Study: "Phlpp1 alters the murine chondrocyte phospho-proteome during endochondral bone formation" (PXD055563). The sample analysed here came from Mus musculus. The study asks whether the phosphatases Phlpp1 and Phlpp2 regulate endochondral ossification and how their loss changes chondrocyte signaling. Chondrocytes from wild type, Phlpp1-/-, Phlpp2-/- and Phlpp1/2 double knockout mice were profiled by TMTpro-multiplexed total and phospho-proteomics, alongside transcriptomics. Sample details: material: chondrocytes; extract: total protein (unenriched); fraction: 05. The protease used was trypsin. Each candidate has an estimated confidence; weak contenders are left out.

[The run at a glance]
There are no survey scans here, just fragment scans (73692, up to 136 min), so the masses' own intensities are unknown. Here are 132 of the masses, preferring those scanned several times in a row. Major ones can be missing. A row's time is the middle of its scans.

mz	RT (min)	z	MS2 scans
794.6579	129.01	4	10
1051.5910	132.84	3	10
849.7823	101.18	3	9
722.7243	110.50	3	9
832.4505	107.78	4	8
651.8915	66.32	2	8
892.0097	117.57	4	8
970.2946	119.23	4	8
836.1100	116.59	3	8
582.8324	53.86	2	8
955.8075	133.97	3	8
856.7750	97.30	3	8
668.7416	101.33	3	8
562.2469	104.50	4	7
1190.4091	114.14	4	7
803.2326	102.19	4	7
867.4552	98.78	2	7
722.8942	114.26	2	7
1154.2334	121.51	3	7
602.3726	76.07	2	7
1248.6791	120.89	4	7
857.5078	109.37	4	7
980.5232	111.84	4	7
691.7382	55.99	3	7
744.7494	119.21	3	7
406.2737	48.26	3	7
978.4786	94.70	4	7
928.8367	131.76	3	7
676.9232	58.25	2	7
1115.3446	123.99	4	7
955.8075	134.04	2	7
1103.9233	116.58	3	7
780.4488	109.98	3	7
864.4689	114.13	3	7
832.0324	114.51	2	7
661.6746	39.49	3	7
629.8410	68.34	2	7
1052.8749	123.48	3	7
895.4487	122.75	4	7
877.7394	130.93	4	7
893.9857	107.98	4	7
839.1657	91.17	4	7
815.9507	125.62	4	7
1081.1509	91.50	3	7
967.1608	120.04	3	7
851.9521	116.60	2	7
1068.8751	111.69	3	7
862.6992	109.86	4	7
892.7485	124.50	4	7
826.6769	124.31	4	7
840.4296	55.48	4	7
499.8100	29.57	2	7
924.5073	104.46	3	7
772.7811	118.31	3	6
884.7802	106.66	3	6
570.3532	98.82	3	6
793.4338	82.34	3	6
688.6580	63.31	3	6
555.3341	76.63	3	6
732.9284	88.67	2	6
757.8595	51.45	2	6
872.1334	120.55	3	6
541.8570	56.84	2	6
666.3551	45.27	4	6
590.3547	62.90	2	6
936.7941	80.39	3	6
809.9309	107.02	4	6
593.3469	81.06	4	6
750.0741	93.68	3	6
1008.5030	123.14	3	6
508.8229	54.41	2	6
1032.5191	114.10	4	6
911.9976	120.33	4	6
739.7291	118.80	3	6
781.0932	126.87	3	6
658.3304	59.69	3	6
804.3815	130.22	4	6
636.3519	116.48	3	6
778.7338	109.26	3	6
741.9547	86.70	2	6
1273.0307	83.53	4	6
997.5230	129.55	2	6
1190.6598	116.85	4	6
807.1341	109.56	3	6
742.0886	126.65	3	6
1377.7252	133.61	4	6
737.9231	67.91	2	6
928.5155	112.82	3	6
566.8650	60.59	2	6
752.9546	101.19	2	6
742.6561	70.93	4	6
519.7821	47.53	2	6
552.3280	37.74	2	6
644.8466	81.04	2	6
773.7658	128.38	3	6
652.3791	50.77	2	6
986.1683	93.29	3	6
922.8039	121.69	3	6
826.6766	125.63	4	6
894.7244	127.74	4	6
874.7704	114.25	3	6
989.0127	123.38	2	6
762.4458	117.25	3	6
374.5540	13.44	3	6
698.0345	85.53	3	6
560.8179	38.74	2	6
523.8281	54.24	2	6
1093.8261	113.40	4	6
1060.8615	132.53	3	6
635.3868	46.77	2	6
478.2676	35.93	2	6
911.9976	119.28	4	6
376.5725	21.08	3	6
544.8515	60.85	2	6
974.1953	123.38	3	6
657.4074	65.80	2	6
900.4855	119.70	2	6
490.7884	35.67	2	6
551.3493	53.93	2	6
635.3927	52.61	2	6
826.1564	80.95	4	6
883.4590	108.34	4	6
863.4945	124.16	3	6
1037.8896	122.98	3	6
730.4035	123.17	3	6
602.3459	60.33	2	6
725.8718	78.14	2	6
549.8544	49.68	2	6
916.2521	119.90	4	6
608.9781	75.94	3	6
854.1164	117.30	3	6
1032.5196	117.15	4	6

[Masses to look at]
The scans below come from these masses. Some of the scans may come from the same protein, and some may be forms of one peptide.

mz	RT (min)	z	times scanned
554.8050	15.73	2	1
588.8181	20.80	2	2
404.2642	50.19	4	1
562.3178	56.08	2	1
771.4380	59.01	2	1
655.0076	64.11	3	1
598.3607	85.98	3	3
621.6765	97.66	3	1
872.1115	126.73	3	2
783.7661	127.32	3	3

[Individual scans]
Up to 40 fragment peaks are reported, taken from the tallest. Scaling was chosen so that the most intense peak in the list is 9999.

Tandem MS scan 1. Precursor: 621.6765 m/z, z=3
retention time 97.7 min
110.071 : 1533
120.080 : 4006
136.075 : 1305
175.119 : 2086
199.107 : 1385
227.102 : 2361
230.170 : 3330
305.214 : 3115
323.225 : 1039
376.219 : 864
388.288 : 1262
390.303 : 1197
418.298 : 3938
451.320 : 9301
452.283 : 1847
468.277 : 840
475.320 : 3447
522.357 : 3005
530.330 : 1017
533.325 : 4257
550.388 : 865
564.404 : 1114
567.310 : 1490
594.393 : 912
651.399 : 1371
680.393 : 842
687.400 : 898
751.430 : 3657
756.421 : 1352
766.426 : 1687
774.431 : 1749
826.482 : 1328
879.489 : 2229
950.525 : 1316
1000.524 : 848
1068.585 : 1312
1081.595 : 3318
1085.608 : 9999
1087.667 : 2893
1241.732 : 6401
ID: (tmtpro)-LGFEQAFDEAK(tmtpro)
Est. probability: 99%
Protein: Rho guanine nucleotide exchange factor 17 (Arhgef17, Q80U35)
Peak identities:
m/z 120.080: imm. F
m/z 305.214: cleaved tag
m/z 390.303: a1
m/z 418.298: b1
m/z 451.320: y1
m/z 475.320: b2
m/z 522.357: y2
m/z 594.393: a3
m/z 651.399: y3
m/z 751.430: b4
m/z 766.426: y4
m/z 879.489: b5
m/z 950.525: b6

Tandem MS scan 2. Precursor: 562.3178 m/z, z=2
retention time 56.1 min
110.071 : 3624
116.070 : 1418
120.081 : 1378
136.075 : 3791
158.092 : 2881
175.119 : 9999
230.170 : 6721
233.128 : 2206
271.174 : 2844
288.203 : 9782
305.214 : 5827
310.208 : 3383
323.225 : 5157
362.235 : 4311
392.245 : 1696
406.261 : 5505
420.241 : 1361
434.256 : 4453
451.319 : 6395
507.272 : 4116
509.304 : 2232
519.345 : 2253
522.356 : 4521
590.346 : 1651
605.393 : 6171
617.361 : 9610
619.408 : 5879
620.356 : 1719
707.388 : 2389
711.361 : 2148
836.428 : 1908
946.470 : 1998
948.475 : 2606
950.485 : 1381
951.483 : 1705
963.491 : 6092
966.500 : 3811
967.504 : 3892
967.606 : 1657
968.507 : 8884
ID: (tmtpro)-SDLSELR
Est. probability: 90%
Other candidates: (tmtpro)-SDISELR - 5%
I/L variants: identical fragment masses.
Protein: Rho guanine nucleotide exchange factor 17 (Arhgef17, Q80U35)
Peak identities (first sequence):
m/z 158.092: y1-17
m/z 175.119: y1
m/z 271.174: y2-17
m/z 288.203: y2
m/z 305.214: cleaved tag
m/z 392.245: b1
m/z 507.272: b2
m/z 617.361: y5
m/z 620.356: b3
m/z 707.388: b4
m/z 836.428: b5

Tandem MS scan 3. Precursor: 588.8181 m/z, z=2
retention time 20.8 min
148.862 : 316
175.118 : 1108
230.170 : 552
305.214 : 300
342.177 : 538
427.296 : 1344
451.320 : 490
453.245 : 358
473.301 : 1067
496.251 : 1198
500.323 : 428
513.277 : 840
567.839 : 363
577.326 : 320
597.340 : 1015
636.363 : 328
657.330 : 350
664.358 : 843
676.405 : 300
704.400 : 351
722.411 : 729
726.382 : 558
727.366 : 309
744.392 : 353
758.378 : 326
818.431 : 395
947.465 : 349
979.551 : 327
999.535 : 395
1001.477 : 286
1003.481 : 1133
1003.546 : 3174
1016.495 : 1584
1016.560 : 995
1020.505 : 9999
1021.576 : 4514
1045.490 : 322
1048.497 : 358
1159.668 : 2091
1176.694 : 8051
ID: (tmtpro)-NTGSPGPSR
Est. probability: 90%
Protein: Receptor-interacting serine/threonine-protein kinase 2 (Ripk2, P58801)
Peak identities:
m/z 175.118: y1
m/z 305.214: cleaved tag
m/z 342.177: y3-17
m/z 496.251: y5-17
m/z 513.277: y5
m/z 577.326: b3
m/z 636.363: a4
m/z 657.330: y7
m/z 664.358: b4
m/z 758.378: y8
m/z 818.431: b6

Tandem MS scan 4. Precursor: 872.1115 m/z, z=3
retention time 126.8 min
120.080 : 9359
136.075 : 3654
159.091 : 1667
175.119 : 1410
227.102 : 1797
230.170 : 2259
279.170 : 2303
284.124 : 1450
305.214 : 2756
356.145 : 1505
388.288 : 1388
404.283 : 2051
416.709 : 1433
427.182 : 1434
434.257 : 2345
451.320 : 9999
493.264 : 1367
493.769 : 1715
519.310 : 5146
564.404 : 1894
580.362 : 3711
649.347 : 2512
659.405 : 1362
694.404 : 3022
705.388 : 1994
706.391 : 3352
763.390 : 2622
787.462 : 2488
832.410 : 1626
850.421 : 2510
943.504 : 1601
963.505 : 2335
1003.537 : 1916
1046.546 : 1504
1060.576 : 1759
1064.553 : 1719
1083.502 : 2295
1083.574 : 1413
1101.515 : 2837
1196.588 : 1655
ID: (tmtpro)-ETNNSLTFGPEEALAEQTVFL
Est. probability: 90%
Protein: T-lymphocyte activation antigen CD80 (Cd80, Q00609)
Peak identities:
m/z 120.080: imm. F
m/z 279.170: y2
m/z 284.124: int. GPE
m/z 305.214: cleaved tag
m/z 356.145: int. PEE
m/z 427.182: int. PEEA
m/z 434.257: b1
m/z 649.347: b3
m/z 763.390: b4
m/z 832.410: b5-18
m/z 850.421: b5
m/z 963.505: b6
m/z 1046.546: b7-18
m/z 1064.553: b7

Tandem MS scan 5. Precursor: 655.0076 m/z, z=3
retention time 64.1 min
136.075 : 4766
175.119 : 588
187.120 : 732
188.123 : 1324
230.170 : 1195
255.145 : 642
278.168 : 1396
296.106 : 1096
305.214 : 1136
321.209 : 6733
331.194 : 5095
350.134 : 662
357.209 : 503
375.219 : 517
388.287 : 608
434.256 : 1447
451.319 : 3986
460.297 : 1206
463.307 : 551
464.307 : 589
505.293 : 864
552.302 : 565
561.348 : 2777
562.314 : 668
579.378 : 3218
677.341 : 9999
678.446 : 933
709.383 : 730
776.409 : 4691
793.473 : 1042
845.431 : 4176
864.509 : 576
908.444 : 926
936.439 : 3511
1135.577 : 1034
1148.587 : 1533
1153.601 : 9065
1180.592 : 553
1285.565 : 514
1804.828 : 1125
ID: (tmtpro)-EAGDVC(cam)YADVQK(tmtpro)
Est. probability: 99%
Protein: Serine/arginine-rich splicing factor 9 (Srsf9, Q9D0B0)
Peak identities:
m/z 136.075: imm. Y
m/z 305.214: cleaved tag
m/z 350.134: int. YAD
m/z 434.256: b1
m/z 451.319: y1
m/z 505.293: b2
m/z 562.314: b3
m/z 579.378: y2
m/z 677.341: b4
m/z 678.446: y3
m/z 776.409: b5
m/z 793.473: y4
m/z 864.509: y5
m/z 908.444: a6
m/z 936.439: b6
m/z 1285.565: b9

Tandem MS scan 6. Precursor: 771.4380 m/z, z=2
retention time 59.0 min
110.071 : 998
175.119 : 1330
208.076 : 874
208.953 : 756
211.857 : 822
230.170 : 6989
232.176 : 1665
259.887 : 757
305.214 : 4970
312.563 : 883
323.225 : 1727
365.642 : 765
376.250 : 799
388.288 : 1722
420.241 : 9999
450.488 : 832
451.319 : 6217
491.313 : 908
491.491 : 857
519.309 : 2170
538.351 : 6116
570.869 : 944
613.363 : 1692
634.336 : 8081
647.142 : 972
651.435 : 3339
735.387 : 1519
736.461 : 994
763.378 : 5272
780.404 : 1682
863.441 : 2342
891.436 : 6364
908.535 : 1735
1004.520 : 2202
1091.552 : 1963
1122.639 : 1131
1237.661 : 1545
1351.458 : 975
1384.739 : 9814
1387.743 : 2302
ID: (tmtpro)-DVDEQLSK(tmtpro)
Est. probability: 99%
Protein: T-lymphocyte activation antigen CD80 (Cd80, Q00609)
Peak identities:
m/z 305.214: cleaved tag
m/z 420.241: b1
m/z 451.319: y1
m/z 491.313: a2
m/z 519.309: b2
m/z 538.351: y2
m/z 634.336: b3
m/z 651.435: y3
m/z 735.387: a4
m/z 763.378: b4
m/z 863.441: a5
m/z 891.436: b5
m/z 908.535: y5
m/z 1004.520: b6
m/z 1091.552: b7
m/z 1122.639: y7

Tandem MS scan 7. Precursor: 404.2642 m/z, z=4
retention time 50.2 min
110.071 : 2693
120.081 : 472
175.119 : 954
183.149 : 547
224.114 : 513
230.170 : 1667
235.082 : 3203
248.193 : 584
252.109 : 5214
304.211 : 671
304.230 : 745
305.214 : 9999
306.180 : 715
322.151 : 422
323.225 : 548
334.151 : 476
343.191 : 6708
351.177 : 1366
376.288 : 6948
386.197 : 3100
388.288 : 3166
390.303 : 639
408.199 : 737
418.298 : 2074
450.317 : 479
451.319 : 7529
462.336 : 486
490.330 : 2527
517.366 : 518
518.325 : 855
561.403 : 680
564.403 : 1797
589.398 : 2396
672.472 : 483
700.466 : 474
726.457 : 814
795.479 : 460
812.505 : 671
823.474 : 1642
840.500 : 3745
ID: NHVGK(tmtpro)PLLK(tmtpro)
Est. probability: 99%
Protein: Protein FAM98B (Fam98b, Q80VD1) (or a close relative)
Peak identities:
m/z 110.071: imm. H
m/z 224.114: a2
m/z 235.082: b2-17
m/z 252.109: b2
m/z 305.214: cleaved tag
m/z 334.151: b3-17
m/z 351.177: b3
m/z 408.199: b4
m/z 451.319: y1
m/z 564.403: y2
m/z 589.398: int. VGK(tmtpro)
m/z 700.466: int. GK(tmtpro)PL
m/z 726.457: int. HVGK(tmtpro)
m/z 812.505: a5
m/z 823.474: b5-17
m/z 840.500: b5

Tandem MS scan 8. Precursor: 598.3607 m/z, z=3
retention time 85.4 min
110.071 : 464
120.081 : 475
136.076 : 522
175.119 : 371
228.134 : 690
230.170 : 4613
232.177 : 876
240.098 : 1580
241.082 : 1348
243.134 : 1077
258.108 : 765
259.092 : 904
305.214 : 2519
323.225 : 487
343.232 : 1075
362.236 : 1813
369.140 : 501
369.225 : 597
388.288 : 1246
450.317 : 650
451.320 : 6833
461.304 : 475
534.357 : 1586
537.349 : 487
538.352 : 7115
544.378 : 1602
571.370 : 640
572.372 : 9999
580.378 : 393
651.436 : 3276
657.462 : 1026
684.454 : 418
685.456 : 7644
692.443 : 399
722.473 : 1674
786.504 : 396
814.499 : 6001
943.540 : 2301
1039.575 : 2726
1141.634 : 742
ID: (tmtpro)-GPLLEEQALSK(tmtpro)
Est. probability: 99%
Protein: Protein FAM98B (Fam98b, Q80VD1)
Peak identities:
m/z 240.098: int. EQ-18
m/z 241.082: int. EE-18
m/z 243.134: int. LE
m/z 258.108: int. EQ
m/z 259.092: int. EE
m/z 305.214: cleaved tag
m/z 362.236: b1
m/z 451.320: y1
m/z 538.352: y2
m/z 544.378: a3
m/z 572.372: b3
m/z 651.436: y3
m/z 657.462: a4
m/z 685.456: b4
m/z 722.473: y4
m/z 786.504: a5
m/z 814.499: b5
m/z 943.540: b6

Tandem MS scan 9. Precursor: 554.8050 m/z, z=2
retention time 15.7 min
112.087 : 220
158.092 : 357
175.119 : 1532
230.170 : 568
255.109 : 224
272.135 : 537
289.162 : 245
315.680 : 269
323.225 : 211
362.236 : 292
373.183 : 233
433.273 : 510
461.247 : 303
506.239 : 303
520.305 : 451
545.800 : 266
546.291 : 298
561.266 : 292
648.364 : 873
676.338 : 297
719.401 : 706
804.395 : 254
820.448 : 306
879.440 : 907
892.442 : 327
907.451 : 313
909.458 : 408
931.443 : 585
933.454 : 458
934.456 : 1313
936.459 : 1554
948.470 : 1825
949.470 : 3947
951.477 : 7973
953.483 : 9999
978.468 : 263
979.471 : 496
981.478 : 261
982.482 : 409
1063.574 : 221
ID: (tmtpro)-GASQATNR
Est. probability: 99%
Protein: Rho guanine nucleotide exchange factor 17 (Arhgef17, Q80U35)
Peak identities:
m/z 112.087: imm. R-17
m/z 158.092: y1-17
m/z 175.119: y1
m/z 272.135: y2-17
m/z 289.162: y2
m/z 362.236: b1
m/z 373.183: y3-17
m/z 433.273: b2
m/z 461.247: y4
m/z 520.305: b3
m/z 545.800: prec-18(2+)
m/z 546.291: prec-17(2+)
m/z 648.364: b4
m/z 676.338: y6
m/z 719.401: b5
m/z 820.448: b6

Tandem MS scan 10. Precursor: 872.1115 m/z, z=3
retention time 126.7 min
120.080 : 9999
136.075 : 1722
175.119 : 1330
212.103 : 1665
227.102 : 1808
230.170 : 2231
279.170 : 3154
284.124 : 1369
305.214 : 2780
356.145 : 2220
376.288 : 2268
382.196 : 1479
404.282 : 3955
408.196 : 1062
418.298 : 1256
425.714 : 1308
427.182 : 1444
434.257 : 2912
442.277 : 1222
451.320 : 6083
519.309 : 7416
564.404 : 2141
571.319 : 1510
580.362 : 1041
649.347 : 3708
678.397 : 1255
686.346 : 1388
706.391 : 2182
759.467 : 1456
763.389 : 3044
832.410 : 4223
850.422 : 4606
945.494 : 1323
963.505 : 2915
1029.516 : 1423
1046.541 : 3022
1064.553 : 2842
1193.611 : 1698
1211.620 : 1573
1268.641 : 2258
The same precursor as scan 4 and at about the same time. The peaks in common include scan 4's b1, b3, b4, b5, b6, b7 and y2.
ID: (tmtpro)-ETNNSLTFGPEEALAEQTVFL
Est. probability: 90%
Protein: T-lymphocyte activation antigen CD80 (Cd80, Q00609)
Peak identities:
m/z 120.080: imm. F
m/z 227.102: int. PE
m/z 279.170: y2
m/z 284.124: int. GPE
m/z 305.214: cleaved tag
m/z 356.145: int. PEE
m/z 427.182: int. PEEA
m/z 434.257: b1
m/z 649.347: b3
m/z 763.389: b4
m/z 832.410: b5-18
m/z 850.422: b5
m/z 945.494: b6-18
m/z 963.505: b6
m/z 1046.541: b7-18
m/z 1064.553: b7
m/z 1193.611: b8-18
m/z 1211.620: b8
m/z 1268.641: b9

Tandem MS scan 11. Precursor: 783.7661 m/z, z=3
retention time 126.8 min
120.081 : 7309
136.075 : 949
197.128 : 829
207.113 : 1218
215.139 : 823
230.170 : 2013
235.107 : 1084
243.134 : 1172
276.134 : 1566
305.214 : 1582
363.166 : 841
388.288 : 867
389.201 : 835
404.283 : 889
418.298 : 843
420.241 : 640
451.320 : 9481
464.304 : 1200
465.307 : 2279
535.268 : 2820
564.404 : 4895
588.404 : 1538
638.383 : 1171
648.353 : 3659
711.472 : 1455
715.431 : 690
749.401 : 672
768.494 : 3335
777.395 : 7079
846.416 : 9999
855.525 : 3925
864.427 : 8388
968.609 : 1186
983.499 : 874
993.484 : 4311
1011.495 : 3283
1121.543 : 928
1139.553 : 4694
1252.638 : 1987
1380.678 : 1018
ID: (tmtpro)-DDLESFQLEISGFLK(tmtpro)
Est. probability: 99%
Protein: Protein FAM98B (Fam98b, Q80VD1)
Peak identities:
m/z 120.081: imm. F
m/z 207.113: int. SF-28
m/z 215.139: int. LE-28
m/z 235.107: int. SF
m/z 243.134: int. LE
m/z 276.134: int. FQ
m/z 305.214: cleaved tag
m/z 363.166: int. SFQ
m/z 420.241: b1
m/z 451.320: y1
m/z 535.268: b2
m/z 564.404: y2
m/z 648.353: b3
m/z 711.472: y3
m/z 749.401: a4
m/z 768.494: y4
m/z 777.395: b4
m/z 846.416: b5-18
m/z 855.525: y5
m/z 864.427: b5
m/z 968.609: y6
m/z 983.499: a6
m/z 993.484: b6-18
m/z 1011.495: b6
m/z 1121.543: b7-18
m/z 1139.553: b7
m/z 1252.638: b8

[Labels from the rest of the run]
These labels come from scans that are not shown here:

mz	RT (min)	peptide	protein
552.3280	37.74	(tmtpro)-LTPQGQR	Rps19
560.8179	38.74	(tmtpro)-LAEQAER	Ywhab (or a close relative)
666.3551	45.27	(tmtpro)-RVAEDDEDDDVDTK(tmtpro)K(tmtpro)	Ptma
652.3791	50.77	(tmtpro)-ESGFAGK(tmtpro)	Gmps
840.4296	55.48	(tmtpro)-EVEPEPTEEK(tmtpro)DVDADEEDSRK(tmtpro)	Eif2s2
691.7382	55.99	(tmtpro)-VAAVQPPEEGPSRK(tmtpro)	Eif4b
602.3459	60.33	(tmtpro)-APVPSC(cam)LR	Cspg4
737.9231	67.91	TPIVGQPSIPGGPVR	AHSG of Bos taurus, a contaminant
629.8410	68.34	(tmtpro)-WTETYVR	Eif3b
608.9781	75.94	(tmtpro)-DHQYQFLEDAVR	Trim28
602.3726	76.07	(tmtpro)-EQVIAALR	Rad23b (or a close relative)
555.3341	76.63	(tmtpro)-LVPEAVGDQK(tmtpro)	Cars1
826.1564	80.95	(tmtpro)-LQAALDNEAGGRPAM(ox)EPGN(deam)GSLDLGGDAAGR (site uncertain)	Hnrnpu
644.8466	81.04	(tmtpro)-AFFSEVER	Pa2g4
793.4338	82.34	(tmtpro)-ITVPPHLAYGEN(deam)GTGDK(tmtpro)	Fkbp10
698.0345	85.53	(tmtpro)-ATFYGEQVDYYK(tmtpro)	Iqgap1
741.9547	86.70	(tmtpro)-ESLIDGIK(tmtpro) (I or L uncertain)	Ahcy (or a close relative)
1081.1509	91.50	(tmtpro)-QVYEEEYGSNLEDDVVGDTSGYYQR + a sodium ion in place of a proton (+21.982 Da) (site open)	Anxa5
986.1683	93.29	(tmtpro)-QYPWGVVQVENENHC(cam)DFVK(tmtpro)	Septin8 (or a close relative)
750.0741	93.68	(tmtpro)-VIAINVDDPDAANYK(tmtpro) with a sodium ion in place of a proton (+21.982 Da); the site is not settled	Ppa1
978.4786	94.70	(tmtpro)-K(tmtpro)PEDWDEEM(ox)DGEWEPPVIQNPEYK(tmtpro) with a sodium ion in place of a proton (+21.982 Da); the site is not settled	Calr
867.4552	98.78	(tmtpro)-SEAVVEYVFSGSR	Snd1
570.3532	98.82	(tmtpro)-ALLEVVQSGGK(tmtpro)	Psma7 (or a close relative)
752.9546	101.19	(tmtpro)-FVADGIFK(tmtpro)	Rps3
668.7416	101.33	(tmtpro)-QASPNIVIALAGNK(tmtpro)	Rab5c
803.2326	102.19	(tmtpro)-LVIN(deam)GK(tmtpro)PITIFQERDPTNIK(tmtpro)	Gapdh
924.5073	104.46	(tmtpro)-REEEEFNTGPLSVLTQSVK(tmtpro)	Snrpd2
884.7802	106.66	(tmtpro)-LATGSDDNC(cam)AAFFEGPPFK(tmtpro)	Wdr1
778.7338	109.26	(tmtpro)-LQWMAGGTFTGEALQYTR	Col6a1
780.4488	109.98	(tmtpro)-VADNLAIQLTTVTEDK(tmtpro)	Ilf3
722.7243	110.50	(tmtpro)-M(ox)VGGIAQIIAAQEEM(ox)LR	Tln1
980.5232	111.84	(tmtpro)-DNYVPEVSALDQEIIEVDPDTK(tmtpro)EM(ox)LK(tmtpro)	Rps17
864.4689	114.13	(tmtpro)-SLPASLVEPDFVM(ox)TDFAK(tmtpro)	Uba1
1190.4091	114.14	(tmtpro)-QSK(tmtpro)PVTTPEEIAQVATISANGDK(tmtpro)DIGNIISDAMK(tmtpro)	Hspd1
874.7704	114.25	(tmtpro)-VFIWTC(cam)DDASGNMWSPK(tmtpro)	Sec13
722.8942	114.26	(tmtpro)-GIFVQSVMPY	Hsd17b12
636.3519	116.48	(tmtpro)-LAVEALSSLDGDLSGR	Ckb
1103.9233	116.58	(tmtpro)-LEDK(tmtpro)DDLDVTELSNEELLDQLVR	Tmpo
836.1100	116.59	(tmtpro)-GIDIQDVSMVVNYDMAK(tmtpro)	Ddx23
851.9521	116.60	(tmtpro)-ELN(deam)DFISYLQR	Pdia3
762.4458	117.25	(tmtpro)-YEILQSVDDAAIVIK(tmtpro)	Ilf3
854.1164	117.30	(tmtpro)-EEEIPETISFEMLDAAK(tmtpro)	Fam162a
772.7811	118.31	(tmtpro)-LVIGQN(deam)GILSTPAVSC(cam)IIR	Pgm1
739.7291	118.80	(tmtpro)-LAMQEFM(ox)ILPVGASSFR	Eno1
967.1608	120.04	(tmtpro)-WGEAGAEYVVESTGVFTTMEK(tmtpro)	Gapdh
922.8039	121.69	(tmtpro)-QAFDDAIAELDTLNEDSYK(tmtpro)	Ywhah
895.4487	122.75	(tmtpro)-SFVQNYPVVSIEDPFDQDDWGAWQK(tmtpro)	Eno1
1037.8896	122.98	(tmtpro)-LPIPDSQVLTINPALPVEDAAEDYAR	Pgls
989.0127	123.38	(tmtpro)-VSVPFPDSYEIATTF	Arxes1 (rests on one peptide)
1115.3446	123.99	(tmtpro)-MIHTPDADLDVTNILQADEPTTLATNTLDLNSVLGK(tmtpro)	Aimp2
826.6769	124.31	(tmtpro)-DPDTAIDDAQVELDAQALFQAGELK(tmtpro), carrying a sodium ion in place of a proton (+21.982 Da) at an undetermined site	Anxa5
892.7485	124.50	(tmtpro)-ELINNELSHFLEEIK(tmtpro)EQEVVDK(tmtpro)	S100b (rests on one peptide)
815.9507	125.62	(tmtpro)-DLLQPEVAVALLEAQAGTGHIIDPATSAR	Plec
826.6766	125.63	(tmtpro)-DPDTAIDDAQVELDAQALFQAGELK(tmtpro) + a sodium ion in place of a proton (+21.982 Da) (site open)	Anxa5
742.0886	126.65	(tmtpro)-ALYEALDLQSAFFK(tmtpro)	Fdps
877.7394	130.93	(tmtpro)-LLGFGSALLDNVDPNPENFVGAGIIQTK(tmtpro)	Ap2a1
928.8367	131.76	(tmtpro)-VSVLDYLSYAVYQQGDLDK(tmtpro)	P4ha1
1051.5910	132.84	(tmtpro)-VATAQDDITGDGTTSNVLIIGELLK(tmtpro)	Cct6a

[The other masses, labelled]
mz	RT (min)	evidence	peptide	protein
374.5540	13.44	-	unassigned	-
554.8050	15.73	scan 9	(tmtpro)-GASQATNR	Arhgef17
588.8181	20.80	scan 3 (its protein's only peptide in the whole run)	(tmtpro)-NTGSPGPSR	Ripk2 (rests on one peptide)
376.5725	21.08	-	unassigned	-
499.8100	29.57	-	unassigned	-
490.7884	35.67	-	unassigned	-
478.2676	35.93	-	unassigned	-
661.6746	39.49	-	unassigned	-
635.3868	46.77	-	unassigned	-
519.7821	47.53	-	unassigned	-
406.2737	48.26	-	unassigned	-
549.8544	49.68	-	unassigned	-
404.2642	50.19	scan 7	NHVGK(tmtpro)PLLK(tmtpro)	Fam98b (or a close relative)
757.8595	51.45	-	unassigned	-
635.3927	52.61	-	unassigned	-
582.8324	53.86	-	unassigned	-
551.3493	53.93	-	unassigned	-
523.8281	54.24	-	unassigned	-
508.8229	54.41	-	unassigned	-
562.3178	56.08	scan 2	(tmtpro)-SDLSELR	Arhgef17
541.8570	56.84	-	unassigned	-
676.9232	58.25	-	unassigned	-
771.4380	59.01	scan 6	(tmtpro)-DVDEQLSK(tmtpro)	Cd80
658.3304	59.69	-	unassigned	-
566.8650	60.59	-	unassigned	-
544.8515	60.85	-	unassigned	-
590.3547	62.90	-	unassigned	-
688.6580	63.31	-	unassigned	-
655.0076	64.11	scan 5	(tmtpro)-EAGDVC(cam)YADVQK(tmtpro)	Srsf9
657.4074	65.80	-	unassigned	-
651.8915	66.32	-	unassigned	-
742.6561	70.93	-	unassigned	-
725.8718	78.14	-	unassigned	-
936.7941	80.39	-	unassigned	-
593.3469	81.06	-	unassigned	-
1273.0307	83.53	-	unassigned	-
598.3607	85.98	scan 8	(tmtpro)-GPLLEEQALSK(tmtpro)	Fam98b
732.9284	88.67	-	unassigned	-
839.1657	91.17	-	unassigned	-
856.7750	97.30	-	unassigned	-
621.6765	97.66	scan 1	(tmtpro)-LGFEQAFDEAK(tmtpro)	Arhgef17
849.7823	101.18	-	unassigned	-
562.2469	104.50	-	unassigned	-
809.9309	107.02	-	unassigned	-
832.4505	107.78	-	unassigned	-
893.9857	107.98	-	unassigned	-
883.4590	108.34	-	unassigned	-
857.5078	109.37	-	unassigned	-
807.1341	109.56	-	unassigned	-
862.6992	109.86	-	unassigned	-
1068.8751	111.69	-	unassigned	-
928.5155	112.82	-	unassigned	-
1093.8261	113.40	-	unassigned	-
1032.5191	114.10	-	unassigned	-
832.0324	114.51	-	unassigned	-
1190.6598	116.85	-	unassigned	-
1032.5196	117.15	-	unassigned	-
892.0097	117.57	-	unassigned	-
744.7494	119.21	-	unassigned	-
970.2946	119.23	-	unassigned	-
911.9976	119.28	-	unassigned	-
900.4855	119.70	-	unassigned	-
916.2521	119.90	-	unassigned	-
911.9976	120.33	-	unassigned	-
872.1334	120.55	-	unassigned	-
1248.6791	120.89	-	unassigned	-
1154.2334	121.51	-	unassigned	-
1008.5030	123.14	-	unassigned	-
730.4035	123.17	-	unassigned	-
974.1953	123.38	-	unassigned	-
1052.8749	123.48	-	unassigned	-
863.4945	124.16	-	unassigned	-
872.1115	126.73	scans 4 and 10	(tmtpro)-ETNNSLTFGPEEALAEQTVFL	Cd80
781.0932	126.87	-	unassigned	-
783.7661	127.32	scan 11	(tmtpro)-DDLESFQLEISGFLK(tmtpro)	Fam98b
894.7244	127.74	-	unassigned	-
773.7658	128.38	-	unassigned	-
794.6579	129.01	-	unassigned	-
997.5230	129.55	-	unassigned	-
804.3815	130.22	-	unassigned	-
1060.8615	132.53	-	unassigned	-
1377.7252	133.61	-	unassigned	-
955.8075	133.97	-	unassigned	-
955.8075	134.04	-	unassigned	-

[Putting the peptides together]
- Scans 1, 2 and 9: 3 peptides of Rho guanine nucleotide exchange factor 17 (Arhgef17, Q80U35). These scans cover residues 475-481, 1356-1363 and 1453-1463 of its 2057 residues.
- Scans 4, 6 and 10: 2 peptides of T-lymphocyte activation antigen CD80 (Cd80, Q00609). These scans cover residues 37-44 and 286-306 of its 306 residues.
- Scans 7, 8 and 11: 3 peptides of Protein FAM98B (Fam98b, Q80VD1). These scans cover residues 27-37, 75-89 and 188-196 of its 429 residues. 1 of the peptides could also come from a close relative.